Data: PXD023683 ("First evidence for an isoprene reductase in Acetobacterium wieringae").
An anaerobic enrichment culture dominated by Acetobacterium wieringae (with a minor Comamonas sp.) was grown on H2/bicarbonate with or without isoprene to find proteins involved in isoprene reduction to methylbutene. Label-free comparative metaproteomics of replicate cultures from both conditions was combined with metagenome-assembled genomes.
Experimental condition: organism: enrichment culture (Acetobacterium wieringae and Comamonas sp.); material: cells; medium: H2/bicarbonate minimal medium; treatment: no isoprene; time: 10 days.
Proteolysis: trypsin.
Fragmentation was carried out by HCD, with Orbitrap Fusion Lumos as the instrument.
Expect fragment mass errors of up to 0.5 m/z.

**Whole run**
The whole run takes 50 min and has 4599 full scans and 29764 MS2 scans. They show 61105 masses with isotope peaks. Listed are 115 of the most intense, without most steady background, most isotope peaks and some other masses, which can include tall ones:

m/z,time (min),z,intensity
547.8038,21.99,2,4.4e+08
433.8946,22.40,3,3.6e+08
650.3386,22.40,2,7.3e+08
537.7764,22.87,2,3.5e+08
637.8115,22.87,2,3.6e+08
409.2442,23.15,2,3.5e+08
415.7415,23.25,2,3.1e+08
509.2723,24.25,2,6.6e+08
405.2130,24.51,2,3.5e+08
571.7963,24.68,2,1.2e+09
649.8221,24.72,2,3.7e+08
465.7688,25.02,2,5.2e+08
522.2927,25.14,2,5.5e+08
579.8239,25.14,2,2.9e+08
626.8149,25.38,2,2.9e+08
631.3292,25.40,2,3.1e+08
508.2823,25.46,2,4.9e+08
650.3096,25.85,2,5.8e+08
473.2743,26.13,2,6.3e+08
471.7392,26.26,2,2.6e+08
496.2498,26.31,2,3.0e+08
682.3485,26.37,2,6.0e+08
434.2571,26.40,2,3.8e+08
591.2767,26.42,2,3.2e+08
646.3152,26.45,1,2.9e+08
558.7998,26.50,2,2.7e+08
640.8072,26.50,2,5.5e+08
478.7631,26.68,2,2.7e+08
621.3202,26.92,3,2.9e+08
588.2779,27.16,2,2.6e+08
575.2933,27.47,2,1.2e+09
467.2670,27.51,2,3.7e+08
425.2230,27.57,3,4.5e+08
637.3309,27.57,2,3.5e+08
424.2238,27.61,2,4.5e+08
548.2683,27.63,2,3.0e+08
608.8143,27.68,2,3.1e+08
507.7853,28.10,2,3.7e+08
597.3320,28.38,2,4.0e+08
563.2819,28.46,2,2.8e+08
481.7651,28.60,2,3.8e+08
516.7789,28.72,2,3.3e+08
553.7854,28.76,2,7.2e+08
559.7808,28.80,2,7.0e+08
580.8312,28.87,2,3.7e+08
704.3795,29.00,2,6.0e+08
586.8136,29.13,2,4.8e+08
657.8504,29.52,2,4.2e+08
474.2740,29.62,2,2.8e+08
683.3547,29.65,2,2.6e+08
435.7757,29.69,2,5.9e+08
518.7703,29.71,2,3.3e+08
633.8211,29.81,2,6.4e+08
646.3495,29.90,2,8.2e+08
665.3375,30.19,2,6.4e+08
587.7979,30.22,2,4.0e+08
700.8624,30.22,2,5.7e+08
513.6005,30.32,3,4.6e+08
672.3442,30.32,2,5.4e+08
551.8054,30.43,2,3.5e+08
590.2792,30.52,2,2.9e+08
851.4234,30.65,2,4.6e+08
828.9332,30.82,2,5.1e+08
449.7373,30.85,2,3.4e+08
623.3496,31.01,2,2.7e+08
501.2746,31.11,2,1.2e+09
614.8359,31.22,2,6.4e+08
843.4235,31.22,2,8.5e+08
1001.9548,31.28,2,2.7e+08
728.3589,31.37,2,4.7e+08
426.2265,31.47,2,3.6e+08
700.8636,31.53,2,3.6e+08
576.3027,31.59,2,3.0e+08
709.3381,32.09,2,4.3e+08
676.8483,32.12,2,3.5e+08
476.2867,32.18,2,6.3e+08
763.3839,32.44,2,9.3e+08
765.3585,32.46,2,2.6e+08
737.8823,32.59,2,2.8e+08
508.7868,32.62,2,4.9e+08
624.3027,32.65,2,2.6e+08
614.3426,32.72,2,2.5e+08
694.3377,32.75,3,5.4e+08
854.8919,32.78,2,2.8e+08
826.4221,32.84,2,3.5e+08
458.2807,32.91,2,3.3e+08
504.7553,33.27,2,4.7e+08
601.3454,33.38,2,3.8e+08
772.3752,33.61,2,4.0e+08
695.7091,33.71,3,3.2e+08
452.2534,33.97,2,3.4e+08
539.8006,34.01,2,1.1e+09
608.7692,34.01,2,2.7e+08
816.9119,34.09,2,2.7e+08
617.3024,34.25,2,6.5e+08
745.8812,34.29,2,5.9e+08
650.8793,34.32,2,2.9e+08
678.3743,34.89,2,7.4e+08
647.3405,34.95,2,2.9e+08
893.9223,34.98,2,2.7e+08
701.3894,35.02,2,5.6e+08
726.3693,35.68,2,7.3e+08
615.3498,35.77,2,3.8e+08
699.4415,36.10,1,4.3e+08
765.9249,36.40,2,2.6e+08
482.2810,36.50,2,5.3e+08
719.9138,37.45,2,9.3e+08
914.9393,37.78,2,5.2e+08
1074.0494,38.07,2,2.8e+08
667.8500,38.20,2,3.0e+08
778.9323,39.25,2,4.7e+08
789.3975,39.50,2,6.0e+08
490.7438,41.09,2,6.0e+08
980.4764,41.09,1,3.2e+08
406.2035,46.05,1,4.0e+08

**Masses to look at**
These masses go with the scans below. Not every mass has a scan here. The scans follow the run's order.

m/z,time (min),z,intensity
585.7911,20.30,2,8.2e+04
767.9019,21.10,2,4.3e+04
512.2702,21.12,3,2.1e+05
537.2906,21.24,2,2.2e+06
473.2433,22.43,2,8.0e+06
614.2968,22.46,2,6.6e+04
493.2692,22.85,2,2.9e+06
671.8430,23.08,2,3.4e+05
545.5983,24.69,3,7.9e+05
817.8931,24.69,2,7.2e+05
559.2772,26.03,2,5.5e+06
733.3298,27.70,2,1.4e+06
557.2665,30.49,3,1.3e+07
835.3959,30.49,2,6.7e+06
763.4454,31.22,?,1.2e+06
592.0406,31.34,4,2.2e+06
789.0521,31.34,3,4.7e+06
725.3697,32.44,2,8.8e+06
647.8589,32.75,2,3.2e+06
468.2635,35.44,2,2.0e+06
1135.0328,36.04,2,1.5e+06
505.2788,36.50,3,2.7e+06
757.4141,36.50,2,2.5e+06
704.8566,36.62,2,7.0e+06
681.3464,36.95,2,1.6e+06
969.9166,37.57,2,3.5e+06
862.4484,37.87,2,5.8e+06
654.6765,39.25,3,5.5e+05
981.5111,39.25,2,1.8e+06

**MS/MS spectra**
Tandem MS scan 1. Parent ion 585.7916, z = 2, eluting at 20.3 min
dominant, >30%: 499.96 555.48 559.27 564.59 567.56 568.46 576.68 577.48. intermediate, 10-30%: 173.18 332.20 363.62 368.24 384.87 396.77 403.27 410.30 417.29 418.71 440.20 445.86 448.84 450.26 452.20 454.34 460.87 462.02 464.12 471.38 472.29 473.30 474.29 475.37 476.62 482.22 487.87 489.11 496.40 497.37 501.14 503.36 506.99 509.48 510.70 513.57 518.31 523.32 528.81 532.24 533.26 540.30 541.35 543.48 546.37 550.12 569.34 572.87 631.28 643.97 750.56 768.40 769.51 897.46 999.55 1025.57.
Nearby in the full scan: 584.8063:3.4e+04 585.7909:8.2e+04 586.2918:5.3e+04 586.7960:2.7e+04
Top candidate: (+43.01)-ETEHVEAGKK
Est. probability: 0.75
Annotation:
b1	173.18
y3	332.20
y4 or b3	403.27
y9^2	499.96
y5	532.24
b4	540.30
p-H2O^2	576.68
y6	631.28
y7 or b6	768.40
y8	897.46

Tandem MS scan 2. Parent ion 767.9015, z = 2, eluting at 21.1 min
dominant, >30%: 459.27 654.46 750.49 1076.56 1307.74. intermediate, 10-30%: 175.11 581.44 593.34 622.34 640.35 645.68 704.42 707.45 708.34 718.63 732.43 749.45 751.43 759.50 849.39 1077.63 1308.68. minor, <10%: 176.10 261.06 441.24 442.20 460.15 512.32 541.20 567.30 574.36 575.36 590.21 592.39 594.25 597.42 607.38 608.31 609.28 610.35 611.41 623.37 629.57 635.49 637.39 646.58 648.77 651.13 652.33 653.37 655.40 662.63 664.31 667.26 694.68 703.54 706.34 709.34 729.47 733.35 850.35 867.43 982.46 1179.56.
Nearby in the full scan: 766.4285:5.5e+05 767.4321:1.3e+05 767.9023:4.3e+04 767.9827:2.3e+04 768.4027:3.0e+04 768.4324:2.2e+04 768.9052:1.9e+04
Top candidate: VKPLDDRHDPTNK
Est. probability: 0.99
Annotation:
y2	261.06
y4-H2O	441.24
y4	459.27
y4 M+1	460.15
y5	574.36
a6	640.35
y11^2	654.46
y12^2	718.63
y7-H2O	849.39
y7-H2O M+1	850.35
y7	867.43
y8	982.46
b9	1076.56
b9 M+1	1077.63
y11	1307.74
y11 M+1	1308.68

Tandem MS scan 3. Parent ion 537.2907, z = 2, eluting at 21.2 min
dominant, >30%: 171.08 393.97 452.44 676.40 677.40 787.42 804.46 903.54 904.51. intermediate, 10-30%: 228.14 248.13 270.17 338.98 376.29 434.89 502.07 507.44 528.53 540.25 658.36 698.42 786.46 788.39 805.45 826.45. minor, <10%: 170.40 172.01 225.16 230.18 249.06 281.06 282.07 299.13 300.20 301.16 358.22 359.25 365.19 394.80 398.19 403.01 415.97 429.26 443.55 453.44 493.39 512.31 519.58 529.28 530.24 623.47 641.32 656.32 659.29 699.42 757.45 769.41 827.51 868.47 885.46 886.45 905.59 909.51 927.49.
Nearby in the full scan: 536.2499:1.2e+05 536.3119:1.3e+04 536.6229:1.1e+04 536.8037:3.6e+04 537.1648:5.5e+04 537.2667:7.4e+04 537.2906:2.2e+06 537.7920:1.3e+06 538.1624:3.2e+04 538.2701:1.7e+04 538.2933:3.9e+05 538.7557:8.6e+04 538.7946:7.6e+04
Top candidate: AVVQHYQTK
Est. probability: 0.99
Annotation:
b2	171.08
y2-H2O	230.18
y2	248.13
b3 or y4^2	270.17
y5^2	338.98
y3-H2O	358.22
y3-NH3	359.25
y3	376.29
b4	398.19
y6^2	403.01
y7^2	452.44
y8^2	502.07
p-H2O^2	528.53
y5-H2O	658.36
y5	676.40
y5 M+1	677.40
b6	698.42
b6 M+1	699.42
y6-H2O	786.46
y6-NH3	787.42
y6-NH3 M+1	788.39
y6	804.46
y6 M+1	805.45
b7	826.45
b7 M+1	827.51
y7-H2O	885.46
y7-NH3	886.45
y7	903.54
y7 M+1	904.51
b8-H2O	909.51
b8	927.49

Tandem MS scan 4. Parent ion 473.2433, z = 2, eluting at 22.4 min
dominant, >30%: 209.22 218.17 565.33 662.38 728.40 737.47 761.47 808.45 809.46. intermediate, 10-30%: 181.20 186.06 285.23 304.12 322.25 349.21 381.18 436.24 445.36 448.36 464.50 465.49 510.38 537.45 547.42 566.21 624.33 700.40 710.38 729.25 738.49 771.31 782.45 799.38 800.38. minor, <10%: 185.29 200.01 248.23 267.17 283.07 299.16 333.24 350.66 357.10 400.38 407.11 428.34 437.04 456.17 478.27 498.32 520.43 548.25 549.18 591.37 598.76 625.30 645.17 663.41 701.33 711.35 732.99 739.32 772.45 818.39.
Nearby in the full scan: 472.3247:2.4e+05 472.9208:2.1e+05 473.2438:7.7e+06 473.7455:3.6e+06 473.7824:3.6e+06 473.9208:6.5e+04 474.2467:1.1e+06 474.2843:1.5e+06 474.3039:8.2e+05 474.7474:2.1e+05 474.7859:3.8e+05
Top candidate: HALNEYAK
Est. probability: 0.99
Annotation:
a2	181.20
b2	209.22
y2	218.17
b3-H2O	304.12
b3	322.25
y3	381.18
b4	436.24
p-H2O^2	464.50
y4	510.38
b5	565.33
b5 M+1	566.21
y5	624.33
y5 M+1	625.30
a6	700.40
b6-H2O	710.38
b6	728.40
b6 M+1	729.25
y6	737.47
y6 M+1	738.49
b7-NH3	782.45
b7	799.38
y7	808.45
y7 M+1	809.46

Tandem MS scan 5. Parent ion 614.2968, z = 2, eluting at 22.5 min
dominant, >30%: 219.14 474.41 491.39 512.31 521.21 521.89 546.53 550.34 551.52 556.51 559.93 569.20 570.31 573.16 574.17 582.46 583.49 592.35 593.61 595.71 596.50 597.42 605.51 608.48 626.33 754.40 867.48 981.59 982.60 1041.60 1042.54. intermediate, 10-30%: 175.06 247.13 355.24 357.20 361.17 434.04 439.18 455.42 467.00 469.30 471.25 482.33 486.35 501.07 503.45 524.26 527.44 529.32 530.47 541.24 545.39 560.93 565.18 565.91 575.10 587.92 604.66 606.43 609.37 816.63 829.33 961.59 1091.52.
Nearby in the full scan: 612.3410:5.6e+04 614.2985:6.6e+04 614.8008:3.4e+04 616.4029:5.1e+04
Top candidate: M(+15.99)VNLQGHEQR
Est. probability: 0.99
Annotation:
y1	175.06
a2	219.14
b2	247.13
b3	361.17
b4	474.41
y8^2	491.39
b9^2	527.44
y4	569.20
p-H2O^2	605.51
y5	626.33
y6	754.40
y7	867.48
y8	981.59
y8 M+1	982.60

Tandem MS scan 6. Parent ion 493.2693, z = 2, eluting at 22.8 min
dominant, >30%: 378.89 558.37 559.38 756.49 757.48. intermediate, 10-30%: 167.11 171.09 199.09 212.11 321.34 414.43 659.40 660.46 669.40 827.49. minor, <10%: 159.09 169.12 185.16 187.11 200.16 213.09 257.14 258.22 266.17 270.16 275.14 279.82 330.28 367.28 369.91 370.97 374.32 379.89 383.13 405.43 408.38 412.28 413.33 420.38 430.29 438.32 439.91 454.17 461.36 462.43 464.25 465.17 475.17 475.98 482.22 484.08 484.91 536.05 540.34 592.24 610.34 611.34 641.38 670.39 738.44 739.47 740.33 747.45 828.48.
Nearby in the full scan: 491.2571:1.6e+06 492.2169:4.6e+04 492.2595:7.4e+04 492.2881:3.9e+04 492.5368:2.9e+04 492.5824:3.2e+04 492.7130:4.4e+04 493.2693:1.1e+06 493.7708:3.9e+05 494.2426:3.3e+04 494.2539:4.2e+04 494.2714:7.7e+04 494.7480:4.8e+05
Top candidate: ASAPTPSVQK
Est. probability: 0.99
Annotation:
b2	159.09
b3-H2O	212.11
y2-H2O	257.14
y2-NH3	258.22
y2	275.14
y5^2	279.82
y6-H2O^2	321.34
y7-H2O^2	369.91
y3	374.32
y7^2	378.89
y8^2	414.43
y4	461.36
y5-H2O	540.34
y5	558.37
y5 M+1	559.38
y6-H2O	641.38
y6	659.40
y6 M+1	660.46
y7-H2O	738.44
y7	756.49
y7 M+1	757.48
y8	827.49
y8 M+1	828.48

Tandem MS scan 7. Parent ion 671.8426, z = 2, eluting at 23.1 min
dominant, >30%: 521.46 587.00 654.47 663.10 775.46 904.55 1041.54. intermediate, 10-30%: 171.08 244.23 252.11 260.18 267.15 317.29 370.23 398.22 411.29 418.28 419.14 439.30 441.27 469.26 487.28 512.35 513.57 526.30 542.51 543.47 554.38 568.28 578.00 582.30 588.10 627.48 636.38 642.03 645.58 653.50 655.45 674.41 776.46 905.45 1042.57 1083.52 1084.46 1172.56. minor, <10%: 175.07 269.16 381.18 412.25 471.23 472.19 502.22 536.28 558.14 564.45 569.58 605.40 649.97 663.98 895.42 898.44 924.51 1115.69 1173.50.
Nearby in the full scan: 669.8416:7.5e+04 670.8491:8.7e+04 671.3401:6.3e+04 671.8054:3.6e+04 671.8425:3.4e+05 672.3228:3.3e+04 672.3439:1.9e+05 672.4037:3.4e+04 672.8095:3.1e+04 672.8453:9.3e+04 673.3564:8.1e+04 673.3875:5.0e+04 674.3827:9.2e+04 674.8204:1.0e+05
Top candidate: AVMHETQTQGIK
Est. probability: 0.99
Annotation:
b2	171.08
y2	260.18
y3	317.29
a4	411.29
b4	439.30
y9^2	521.46
b5	568.28
y10^2	587.00
y11^2	636.38
p-H2O^2	663.10
y6	674.41
y7	775.46
y7 M+1	776.46
b8	898.44
y8	904.55
y8 M+1	905.45
y9	1041.54
y9 M+1	1042.57
b10	1083.52
b10 M+1	1084.46
y10	1172.56
y10 M+1	1173.50

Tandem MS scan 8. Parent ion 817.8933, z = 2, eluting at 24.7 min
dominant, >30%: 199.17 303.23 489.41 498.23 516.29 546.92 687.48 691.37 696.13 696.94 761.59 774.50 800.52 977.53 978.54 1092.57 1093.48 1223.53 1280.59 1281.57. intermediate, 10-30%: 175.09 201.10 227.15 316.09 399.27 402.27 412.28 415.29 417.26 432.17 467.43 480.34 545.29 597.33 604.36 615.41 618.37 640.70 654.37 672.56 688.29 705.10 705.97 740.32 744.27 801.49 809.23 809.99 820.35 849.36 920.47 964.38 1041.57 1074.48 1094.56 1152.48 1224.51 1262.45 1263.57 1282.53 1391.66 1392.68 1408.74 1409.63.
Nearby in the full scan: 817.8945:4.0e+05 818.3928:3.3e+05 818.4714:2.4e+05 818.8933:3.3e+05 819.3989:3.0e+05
Top candidate: ILQGMN(+0.98)GTQSEGDRK
Est. probability: 0.98
Annotation:
a2	199.17
b2	227.15
y2	303.23
b4	412.28
y9^2	489.41
y10^2	546.92
y5	604.36
y6	691.37
y13^2	705.10
y14^2	761.59
p-H2O^2	809.23
y8	920.47
y9	977.53
y9 M+1	978.54
y10-H2O	1074.48
y10	1092.57
y10 M+1	1093.48
y11	1223.53
y11 M+1	1224.51
y12-NH3	1263.57
y12	1280.59
y12 M+1	1281.57
y13-NH3	1391.66
y13-NH3 M+1	1392.68
y13	1408.74

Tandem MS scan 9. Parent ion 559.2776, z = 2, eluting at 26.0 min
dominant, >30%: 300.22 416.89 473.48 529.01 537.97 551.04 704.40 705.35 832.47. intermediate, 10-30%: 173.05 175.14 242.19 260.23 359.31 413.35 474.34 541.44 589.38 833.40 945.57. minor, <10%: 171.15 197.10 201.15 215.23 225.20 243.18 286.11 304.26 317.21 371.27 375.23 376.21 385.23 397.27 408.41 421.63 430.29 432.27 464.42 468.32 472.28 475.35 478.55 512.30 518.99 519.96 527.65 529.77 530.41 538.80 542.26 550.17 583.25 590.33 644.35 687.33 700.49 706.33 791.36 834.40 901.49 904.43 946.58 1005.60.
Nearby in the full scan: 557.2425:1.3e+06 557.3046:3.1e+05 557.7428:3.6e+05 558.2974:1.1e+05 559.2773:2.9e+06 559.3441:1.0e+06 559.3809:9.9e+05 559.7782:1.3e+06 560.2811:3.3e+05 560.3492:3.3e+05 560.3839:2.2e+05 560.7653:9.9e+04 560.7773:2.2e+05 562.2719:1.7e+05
Top candidate: (+43.01)-ELKDDVAER
Est. probability: 0.85
Annotation:
b1	173.05
y1	175.14
y2	304.26
y3	375.23
y3 M+1	376.21
b3-NH3	397.27
y7^2	416.89
y8^2	473.48
y4	474.34
y4 M+1	475.35
b4-NH3	512.30
p-H2O^2	550.17
y5	589.38
y5 M+1	590.33
b5	644.35
y6-NH3	687.33
y6	704.40
y6 M+1	705.35
y7	832.47
y7 M+1	833.40
y8	945.57
y8 M+1	946.58

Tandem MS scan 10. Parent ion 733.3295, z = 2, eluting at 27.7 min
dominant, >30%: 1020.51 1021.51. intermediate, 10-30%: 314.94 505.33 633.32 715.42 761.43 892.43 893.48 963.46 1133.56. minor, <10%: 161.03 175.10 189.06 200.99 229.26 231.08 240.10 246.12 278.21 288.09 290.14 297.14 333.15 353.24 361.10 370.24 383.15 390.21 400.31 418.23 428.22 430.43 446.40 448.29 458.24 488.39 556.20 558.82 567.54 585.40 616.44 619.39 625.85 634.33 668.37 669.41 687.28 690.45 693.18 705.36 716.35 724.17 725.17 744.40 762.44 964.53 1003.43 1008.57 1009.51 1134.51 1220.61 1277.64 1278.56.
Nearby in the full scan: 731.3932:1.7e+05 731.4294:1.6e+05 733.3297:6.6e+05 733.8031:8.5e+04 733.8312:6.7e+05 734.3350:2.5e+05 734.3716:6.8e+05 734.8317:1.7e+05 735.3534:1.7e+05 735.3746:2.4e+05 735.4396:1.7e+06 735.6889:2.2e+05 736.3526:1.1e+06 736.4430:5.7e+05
Top candidate: GMGSIGAMQQGSADR
Est. probability: 0.99
Annotation:
a2	161.03
y1	175.10
b2	189.06
b3	246.12
y2	290.14
b4	333.15
y3	361.10
a5	418.23
b5-H2O	428.22
y4	448.29
y5	505.33
b7-H2O	556.20
y6	633.32
y6 M+1	634.33
b8-H2O	687.28
b8	705.36
y7-NH3	744.40
y7	761.43
y7 M+1	762.44
y8	892.43
y8 M+1	893.48
y9	963.46
y9 M+1	964.53
y10-NH3	1003.43
y10	1020.51
y10 M+1	1021.51
y11	1133.56
y11 M+1	1134.51
y12	1220.61
y13	1277.64
y13 M+1	1278.56

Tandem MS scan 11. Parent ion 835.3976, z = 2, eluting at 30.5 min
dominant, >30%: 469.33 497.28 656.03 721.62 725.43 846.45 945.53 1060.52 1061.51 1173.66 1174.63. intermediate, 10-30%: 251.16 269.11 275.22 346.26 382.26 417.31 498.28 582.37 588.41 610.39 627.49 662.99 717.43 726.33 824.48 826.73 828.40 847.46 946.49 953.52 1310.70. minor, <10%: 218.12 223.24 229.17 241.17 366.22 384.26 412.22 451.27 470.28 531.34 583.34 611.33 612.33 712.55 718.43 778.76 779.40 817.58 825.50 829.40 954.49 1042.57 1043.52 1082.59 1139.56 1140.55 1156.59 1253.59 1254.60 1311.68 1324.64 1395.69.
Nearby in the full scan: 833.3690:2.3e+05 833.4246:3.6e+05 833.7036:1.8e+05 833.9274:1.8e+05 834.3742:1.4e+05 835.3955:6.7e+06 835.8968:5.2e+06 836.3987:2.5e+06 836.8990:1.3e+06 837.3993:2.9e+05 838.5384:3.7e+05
Top candidate: LDMHLDVEEGNAAGAK
Est. probability: 0.99
Annotation:
y2	218.12
b2	229.17
y3	275.22
y4	346.26
y5	417.31
a4	469.33
b4	497.28
b4 M+1	498.28
y6	531.34
a5	582.37
y7	588.41
b5	610.39
b5 M+1	611.33
b11^2	627.49
y13^2	656.03
b12^2	662.99
y14-H2O^2	712.55
y8	717.43
y8 M+1	718.43
y14^2	721.62
b6	725.43
b6 M+1	726.33
y15^2	778.76
b7	824.48
b7 M+1	825.50
p-H2O^2	826.73
y9-H2O	828.40
y9	846.45
y9 M+1	847.46
y10	945.53
y10 M+1	946.49
b8	953.52
b8 M+1	954.49
y11-H2O	1042.57
y11-NH3	1043.52
y11	1060.52
y11 M+1	1061.51
b9	1082.59
b10	1139.56
b10 M+1	1140.55
y12-NH3	1156.59
y12	1173.66
y12 M+1	1174.63
b11	1253.59
b11 M+1	1254.60
y13	1310.70
y13 M+1	1311.68
b12	1324.64
b13	1395.69

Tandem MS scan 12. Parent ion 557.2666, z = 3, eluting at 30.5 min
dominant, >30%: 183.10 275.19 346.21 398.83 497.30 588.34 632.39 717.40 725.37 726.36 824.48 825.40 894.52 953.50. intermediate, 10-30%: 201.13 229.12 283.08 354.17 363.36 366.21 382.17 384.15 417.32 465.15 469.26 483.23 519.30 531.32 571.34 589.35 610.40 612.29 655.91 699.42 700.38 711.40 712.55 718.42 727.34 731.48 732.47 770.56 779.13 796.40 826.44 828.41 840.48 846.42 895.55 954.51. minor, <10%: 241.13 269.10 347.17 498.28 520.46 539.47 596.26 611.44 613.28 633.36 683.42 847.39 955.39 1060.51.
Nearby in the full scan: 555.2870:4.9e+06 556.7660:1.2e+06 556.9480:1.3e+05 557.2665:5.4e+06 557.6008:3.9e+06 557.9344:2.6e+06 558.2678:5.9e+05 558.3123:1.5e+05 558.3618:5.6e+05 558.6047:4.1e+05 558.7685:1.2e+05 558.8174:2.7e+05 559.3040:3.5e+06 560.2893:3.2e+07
Same neutral mass as scan 11, in a different charge state and at about the same time. Recurring here: that scan's y5, y6, y7, y8, y9, y11, y13^2 and y15^2.
Top candidate: LDMHLDVEEGNAAGAK
Est. probability: 0.99
Annotation:
a2 or y2-NH3	201.13
b2	229.12
y3	275.19
y4	346.21
b6^2	363.36
y5	417.32
a4	469.26
b4	497.30
b4 M+1	498.28
y6	531.32
y7-NH3	571.34
y7	588.34
y7 M+1	589.35
b5	610.40
b5 M+1	611.44
y13^2	655.91
y8-H2O	699.42
y8	717.40
y8 M+1	718.42
b6	725.37
b6 M+1	726.36
y15^2	779.13
a7	796.40
b7	824.48
b7 M+1	825.40
y9	846.42
y9 M+1	847.39
b8	953.50
b8 M+1	954.51
y11	1060.51

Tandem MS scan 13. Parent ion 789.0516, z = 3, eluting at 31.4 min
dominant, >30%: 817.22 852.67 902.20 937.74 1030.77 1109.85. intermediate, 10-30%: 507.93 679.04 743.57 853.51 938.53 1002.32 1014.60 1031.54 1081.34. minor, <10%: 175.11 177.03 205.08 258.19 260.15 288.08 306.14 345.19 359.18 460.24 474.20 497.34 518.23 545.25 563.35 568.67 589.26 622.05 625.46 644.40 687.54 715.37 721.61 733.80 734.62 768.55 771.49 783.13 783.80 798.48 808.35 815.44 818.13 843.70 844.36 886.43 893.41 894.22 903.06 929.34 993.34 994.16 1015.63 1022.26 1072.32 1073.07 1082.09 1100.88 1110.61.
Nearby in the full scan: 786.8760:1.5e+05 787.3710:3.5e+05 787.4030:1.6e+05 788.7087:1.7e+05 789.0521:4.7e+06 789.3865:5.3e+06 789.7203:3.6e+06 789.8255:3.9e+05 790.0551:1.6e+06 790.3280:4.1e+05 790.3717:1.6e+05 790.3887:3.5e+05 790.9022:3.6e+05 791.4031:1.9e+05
Top candidate: FGTGEAVAFENIDKAPEERER
Est. probability: 0.99
Annotation:
y1	175.11
a2	177.03
b2	205.08
b3	306.14
b4-H2O	345.19
y3	460.24
b5-H2O	474.20
y8^2	507.93
b6	563.35
y4	589.26
y10^2	622.05
b7-H2O	644.40
y11^2	679.04
b8-H2O or y19-H2O^3	715.37
y12^2	743.57
y6	815.44
y13^2	817.22
y14^2	852.67
y7	886.43
y15^2	902.20
y16^2	937.74
y17^2	1002.32
y8	1014.60
y8 M+1	1015.63
y18^2	1030.77
y19^2	1081.34
y20^2	1109.85

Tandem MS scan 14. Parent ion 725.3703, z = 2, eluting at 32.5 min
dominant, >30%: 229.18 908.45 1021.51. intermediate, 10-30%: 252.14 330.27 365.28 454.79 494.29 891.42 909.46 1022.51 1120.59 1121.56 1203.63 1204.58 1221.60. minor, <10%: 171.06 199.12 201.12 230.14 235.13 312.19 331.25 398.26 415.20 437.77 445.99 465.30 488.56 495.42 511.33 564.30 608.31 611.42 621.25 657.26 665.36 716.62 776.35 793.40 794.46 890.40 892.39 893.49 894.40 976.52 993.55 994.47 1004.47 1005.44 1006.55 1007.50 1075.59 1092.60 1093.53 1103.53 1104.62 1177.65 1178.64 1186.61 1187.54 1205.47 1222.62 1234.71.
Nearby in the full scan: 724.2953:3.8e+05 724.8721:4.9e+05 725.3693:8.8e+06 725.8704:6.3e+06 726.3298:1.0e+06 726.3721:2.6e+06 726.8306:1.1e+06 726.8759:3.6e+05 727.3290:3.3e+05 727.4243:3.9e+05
Top candidate: NHIENGQDIVTPL
Est. probability: 0.99
Annotation:
y2	229.18
b2-NH3	235.13
b2	252.14
y3-H2O	312.19
y3	330.27
b3	365.28
b8^2	454.79
b4	494.29
b4 M+1	495.42
b5	608.31
b6	665.36
b7-NH3	776.35
b7	793.40
b7 M+1	794.46
b8-H2O	890.40
b8-NH3	891.42
b8-NH3 M+1	892.39
b8	908.45
b8 M+1	909.46
a9	993.55
b9-NH3	1004.47
b9-NH3 M+1	1005.44
b9	1021.51
b9 M+1	1022.51
a10	1092.60
b10-NH3	1103.53
b10-NH3 M+1	1104.62
b10	1120.59
b10 M+1	1121.56
b11-H2O	1203.63
b11	1221.60
b11 M+1	1222.62

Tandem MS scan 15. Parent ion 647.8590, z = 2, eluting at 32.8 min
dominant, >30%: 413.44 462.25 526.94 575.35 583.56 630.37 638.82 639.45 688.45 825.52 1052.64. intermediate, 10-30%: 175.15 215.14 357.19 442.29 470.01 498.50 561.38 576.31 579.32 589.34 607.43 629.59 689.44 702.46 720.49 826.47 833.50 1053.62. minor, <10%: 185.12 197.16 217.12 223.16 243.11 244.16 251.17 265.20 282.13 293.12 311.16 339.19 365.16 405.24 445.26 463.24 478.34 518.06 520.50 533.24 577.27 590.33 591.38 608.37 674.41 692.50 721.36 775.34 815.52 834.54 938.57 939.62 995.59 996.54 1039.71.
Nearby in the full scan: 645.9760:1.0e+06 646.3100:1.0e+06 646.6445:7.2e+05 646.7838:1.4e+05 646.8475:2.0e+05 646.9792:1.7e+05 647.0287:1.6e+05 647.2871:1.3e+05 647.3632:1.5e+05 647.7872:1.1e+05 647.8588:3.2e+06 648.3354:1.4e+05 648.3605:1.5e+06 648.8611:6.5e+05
Top candidate: ELGGLHILGTER
Est. probability: 0.99
Annotation:
y1	175.15
a2	215.14
b2	243.11
b3-H2O	282.13
b4-H2O	339.19
b4	357.19
y3	405.24
y7^2	413.44
a5	442.29
y4-NH3	445.26
y4	462.25
y4 M+1	463.24
y8^2	470.01
y9^2	498.50
y10^2	526.94
y5	575.35
y5 M+1	576.31
a6	579.32
y11^2	583.56
b6-H2O	589.34
b6-H2O M+1	590.33
b6	607.43
b6 M+1	608.37
p-H2O^2	638.82
y6	688.45
y6 M+1	689.44
a7	692.50
b7-H2O	702.46
b7	720.49
b7 M+1	721.36
b8-H2O	815.52
y7	825.52
y7 M+1	826.47
b8	833.50
b8 M+1	834.54
y8	938.57
y9	995.59
y9 M+1	996.54
y10	1052.64
y10 M+1	1053.62

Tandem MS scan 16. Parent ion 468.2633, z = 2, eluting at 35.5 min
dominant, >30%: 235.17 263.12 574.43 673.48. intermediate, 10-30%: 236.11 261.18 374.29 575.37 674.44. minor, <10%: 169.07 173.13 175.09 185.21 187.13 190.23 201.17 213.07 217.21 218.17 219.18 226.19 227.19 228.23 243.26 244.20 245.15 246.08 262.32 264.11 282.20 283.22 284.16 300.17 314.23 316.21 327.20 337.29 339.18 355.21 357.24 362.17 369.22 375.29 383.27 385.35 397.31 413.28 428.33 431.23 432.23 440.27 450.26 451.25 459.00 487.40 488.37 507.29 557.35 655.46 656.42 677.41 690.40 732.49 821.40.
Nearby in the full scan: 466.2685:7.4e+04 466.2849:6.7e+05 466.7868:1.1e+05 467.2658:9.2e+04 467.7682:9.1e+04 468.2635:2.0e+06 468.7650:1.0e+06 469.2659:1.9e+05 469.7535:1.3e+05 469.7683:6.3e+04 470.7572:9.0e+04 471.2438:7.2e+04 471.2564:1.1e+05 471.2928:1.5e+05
Top candidate: DFVSILNK
Est. probability: 0.99
Annotation:
a2	235.17
y2-H2O	243.26
y2	261.18
b2	263.12
y3-NH3	357.24
b3	362.17
y3	374.29
y3 M+1	375.29
b4-H2O	431.23
y4	487.40
y4 M+1	488.37
y5-NH3	557.35
y5	574.43
y5 M+1	575.37
y6-H2O	655.46
y6-NH3	656.42
y6	673.48
y6 M+1	674.44

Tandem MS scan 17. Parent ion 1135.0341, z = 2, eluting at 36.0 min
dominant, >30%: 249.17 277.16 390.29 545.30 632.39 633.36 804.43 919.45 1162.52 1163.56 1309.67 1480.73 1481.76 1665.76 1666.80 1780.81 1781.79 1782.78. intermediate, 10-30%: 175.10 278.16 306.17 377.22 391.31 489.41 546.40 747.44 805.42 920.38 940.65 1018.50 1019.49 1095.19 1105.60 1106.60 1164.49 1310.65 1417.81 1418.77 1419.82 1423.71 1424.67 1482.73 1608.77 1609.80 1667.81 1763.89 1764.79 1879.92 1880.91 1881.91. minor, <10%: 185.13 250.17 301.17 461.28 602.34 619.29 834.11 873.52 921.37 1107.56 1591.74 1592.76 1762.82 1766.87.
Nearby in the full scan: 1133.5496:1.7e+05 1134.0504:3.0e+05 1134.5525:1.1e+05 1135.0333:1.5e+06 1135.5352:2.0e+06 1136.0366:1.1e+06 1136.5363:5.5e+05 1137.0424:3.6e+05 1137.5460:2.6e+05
Top candidate: YLLVN(+0.98)GQGNFGSVDGDSPAAMR
Est. probability: 0.80
Alternative assignments: YLLVNGQGN(+0.98)FGSVDGDSPAAMR 0.10
Annotation (first sequence):
y1	175.10
a2	249.17
b2	277.16
y2	306.17
y3	377.22
b3	390.29
b3 M+1	391.31
a4	461.28
b4	489.41
y5	545.30
y5 M+1	546.40
y6	632.39
y6 M+1	633.36
y7	747.44
y8	804.43
y8 M+1	805.42
y9	919.45
y9 M+1	920.38
y19^2	940.65
y10	1018.50
y10 M+1	1019.49
y11	1105.60
y11 M+1	1106.60
b10	1107.56
y12	1162.52
y12 M+1	1163.56
y13	1309.67
y13 M+1	1310.65
y14	1423.71
y14 M+1	1424.67
y15	1480.73
y15 M+1	1481.76
y16-NH3	1591.74
y16-NH3 M+1	1592.76
y16	1608.77
y16 M+1	1609.80
y17	1665.76
y17 M+1	1666.80
y18-H2O	1762.82
y18	1780.81
y18 M+1	1781.79
y19	1879.92
y19 M+1	1880.91

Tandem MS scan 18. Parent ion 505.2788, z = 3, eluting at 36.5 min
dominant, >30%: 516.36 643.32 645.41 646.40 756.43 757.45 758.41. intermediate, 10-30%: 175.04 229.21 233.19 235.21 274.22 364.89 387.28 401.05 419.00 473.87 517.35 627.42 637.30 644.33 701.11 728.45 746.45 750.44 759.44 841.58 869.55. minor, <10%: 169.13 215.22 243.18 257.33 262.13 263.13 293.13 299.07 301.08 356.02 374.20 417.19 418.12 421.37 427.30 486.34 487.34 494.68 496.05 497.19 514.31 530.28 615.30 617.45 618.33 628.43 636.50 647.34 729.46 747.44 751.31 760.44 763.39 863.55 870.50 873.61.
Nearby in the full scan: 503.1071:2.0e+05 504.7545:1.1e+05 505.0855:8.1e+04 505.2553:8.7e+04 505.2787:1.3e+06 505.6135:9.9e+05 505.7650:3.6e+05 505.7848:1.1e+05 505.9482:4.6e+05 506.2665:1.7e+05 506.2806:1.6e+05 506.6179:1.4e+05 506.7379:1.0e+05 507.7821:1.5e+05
Top candidate: IERDELLEELVR
Est. probability: 0.99
Annotation:
y1	175.04
a2	215.22
b2	243.18
y2	274.22
y3	387.28
a4	486.34
b4-NH3	497.19
b4	514.31
y4	516.36
y4 M+1	517.35
a5	615.30
y5-H2O or y10-H2O^2	627.42
y10^2	636.50
b5	643.32
b5 M+1	644.33
y5	645.41
y5 M+1	646.40
y11^2	701.11
b6	756.43
b6 M+1	757.45
b7	869.55
b7 M+1	870.50

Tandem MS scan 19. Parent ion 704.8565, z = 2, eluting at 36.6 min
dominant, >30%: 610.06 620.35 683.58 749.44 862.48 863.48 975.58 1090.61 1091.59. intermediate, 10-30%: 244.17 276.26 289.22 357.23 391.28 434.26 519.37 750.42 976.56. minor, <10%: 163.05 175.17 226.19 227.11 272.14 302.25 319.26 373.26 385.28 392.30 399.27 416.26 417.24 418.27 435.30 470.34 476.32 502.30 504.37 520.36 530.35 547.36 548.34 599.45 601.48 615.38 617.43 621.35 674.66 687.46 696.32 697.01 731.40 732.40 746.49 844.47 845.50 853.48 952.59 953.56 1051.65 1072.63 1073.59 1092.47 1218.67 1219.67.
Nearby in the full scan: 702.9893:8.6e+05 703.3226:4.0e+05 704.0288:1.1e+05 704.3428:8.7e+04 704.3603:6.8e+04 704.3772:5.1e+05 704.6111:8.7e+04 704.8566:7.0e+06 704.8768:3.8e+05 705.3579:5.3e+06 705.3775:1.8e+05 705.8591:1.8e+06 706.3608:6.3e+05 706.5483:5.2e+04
Top candidate: (+43.01)-FKDILETTENR
Est. probability: 0.85
Annotation:
a1	163.05
y1	175.17
y2-NH3	272.14
y2	289.22
b2-NH3	302.25
b2	319.26
b3-H2O	416.26
b3-NH3	417.24
y3	418.27
b3	434.26
b3 M+1	435.30
y4-NH3	502.30
y4 or a4	519.37
b4-NH3	530.35
b4	547.36
b4 M+1	548.34
y10^2	610.06
y5	620.35
y5 M+1	621.35
y6-H2O	731.40
y6	749.44
y6 M+1	750.42
y7-H2O	844.47
y7-NH3	845.50
y7	862.48
y7 M+1	863.48
y8	975.58
y8 M+1	976.56
y9-H2O	1072.63
y9-NH3	1073.59
y9	1090.61
y9 M+1	1091.59
y10	1218.67
y10 M+1	1219.67

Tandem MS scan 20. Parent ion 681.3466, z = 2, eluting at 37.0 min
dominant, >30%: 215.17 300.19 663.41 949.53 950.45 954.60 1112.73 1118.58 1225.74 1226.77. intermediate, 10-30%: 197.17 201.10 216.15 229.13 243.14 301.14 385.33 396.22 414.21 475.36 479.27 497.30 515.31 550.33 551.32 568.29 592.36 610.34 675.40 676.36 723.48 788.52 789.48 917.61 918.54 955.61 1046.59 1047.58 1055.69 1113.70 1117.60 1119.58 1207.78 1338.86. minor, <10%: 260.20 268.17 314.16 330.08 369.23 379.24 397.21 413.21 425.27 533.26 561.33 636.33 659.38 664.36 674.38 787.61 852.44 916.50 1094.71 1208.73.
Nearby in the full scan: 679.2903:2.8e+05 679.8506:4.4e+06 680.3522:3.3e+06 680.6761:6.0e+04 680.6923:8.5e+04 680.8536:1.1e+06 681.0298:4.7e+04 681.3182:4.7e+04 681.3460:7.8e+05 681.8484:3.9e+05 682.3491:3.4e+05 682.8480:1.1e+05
Top candidate: LDALPEMAAQFR
Est. probability: 0.98
Annotation:
a2	201.10
b2	229.13
b3	300.19
a4	385.33
b4	413.21
y8^2	475.36
y5	592.36
y6	723.48
y7	852.44
y8	949.53
y8 M+1	950.45

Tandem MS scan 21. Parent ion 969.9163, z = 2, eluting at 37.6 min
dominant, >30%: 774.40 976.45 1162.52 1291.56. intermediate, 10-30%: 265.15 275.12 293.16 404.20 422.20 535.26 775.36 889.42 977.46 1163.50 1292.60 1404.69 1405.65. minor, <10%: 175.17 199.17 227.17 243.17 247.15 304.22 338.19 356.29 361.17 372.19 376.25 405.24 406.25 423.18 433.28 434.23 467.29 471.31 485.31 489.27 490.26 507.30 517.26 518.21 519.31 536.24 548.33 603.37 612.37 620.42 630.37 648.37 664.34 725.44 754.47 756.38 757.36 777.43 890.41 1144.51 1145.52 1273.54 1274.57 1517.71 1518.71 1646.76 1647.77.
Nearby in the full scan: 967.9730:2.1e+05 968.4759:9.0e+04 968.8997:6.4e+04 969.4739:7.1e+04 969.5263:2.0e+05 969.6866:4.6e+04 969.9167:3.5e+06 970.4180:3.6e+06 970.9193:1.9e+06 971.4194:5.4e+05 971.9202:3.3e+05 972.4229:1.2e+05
Top candidate: EYELLEWSDPEDEER
Est. probability: 0.99
Annotation:
y1	175.17
a2	265.15
b2-H2O	275.12
b2	293.16
y2	304.22
b3-H2O	404.20
b3-H2O M+1	405.24
b3	422.20
b3 M+1	423.18
y3	433.28
y3 M+1	434.23
a4	507.30
b4-H2O	517.26
b4-H2O M+1	518.21
b4	535.26
b4 M+1	536.24
y4	548.33
a5	620.42
b5-H2O	630.37
b5	648.37
y6-H2O	756.38
y6-NH3	757.36
y6	774.40
y6 M+1	775.36
b6	777.43
y7	889.42
y7 M+1	890.41
y8	976.45
y8 M+1	977.46
y9-H2O	1144.51
y9-NH3	1145.52
y9	1162.52
y9 M+1	1163.50
y10-H2O	1273.54
y10	1291.56
y10 M+1	1292.60
y11	1404.69
y11 M+1	1405.65
y12	1517.71
y12 M+1	1518.71
y13	1646.76
y13 M+1	1647.77

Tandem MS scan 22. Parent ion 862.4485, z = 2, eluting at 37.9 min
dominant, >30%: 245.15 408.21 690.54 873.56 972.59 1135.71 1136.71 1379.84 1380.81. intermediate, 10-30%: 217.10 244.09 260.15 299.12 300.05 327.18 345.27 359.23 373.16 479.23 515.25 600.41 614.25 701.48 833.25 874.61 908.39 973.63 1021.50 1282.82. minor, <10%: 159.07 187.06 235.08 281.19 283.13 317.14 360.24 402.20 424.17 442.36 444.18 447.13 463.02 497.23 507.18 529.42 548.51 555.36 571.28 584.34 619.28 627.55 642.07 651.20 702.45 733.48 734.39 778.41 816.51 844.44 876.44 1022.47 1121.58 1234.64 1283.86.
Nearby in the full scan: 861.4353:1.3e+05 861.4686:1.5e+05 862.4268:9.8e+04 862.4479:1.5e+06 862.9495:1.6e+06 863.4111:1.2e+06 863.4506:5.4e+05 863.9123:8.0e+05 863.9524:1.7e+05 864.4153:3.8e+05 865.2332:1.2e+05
Top candidate: ADGTPFYVGDTAGIVLK
Est. probability: 0.99
Annotation:
a2	159.07
b2	187.06
b3	244.09
y2	260.15
a4	317.14
b4-H2O	327.18
b4	345.27
y3	359.23
y3 M+1	360.24
b5-H2O	424.17
b5	442.36
y5	529.42
b6-H2O	571.28
y6	600.41
y12^2	642.07
y13^2	690.54
y7	701.48
y7 M+1	702.45
b7-H2O	734.39
y8	816.51
b8-H2O	833.25
y9	873.56
y9 M+1	874.61
b9	908.39
y10	972.59
y10 M+1	973.63
y11	1135.71
y11 M+1	1136.71
b13-H2O	1234.64
y12	1282.82
y12 M+1	1283.86
y13	1379.84
y13 M+1	1380.81

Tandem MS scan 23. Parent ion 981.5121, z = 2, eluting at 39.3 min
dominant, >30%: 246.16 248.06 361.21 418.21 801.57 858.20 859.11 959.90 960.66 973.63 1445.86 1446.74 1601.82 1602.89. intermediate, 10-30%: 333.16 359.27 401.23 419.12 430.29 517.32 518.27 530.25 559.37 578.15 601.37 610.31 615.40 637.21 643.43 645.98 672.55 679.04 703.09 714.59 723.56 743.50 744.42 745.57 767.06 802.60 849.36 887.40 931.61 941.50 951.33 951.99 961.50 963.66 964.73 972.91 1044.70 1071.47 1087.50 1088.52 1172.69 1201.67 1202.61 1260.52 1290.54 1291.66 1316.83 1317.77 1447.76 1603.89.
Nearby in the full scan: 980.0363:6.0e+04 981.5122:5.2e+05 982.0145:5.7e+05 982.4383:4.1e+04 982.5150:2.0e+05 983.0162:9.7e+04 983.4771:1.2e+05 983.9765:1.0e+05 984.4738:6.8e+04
Top candidate: (+43.01)-GFIGVEDNKTDAIEALVK
Est. probability: 0.85
Annotation:
y2	246.16
b2	248.06
a3	333.16
y3	359.27
b3	361.21
b4-NH3	401.23
b4	418.21
b4 M+1	419.12
y4	430.29
b5	517.32
y5	559.37
b11^2	610.31
b12^2	645.98
y6	672.55
y13^2	723.56
y7	743.50
b14^2	767.06
y15^2	801.57
y16^2	858.20
y17^2	931.61
y9-H2O	941.50
b10-NH3 or y10	1087.50
y11	1201.67
y11 M+1	1202.61
b12	1290.54
y12	1316.83
y12 M+1	1317.77
y13	1445.86
y13 M+1	1446.74
y15	1601.82
y15 M+1	1602.89

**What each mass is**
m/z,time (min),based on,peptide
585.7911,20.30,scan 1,(+43.01)-ETEHVEAGKK (uncertain)
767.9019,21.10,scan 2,VKPLDDRHDPTNK
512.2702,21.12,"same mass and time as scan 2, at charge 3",VKPLDDRHDPTNK
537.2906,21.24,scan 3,AVVQHYQTK
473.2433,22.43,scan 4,HALNEYAK
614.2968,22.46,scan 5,M(+15.99)VNLQGHEQR
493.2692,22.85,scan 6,ASAPTPSVQK
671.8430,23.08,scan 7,AVMHETQTQGIK
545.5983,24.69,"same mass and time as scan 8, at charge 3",ILQGMN(+0.98)GTQSEGDRK
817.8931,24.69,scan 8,ILQGMN(+0.98)GTQSEGDRK
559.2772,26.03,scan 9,(+43.01)-ELKDDVAER
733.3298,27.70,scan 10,GMGSIGAMQQGSADR
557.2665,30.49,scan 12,LDMHLDVEEGNAAGAK
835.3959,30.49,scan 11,LDMHLDVEEGNAAGAK
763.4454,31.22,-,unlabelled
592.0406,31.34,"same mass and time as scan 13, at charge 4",FGTGEAVAFENIDKAPEERER
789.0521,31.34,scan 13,FGTGEAVAFENIDKAPEERER
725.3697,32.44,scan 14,NHIENGQDIVTPL
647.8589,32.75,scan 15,ELGGLHILGTER
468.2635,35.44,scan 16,DFVSILNK
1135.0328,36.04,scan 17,YLLVN(+0.98)GQGNFGSVDGDSPAAMR (site uncertain)
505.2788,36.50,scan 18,IERDELLEELVR
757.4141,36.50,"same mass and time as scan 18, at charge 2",IERDELLEELVR
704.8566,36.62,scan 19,(+43.01)-FKDILETTENR
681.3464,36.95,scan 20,LDALPEMAAQFR
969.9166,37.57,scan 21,EYELLEWSDPEDEER
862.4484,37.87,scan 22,ADGTPFYVGDTAGIVLK
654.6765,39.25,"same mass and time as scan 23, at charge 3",(+43.01)-GFIGVEDNKTDAIEALVK
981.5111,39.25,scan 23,(+43.01)-GFIGVEDNKTDAIEALVK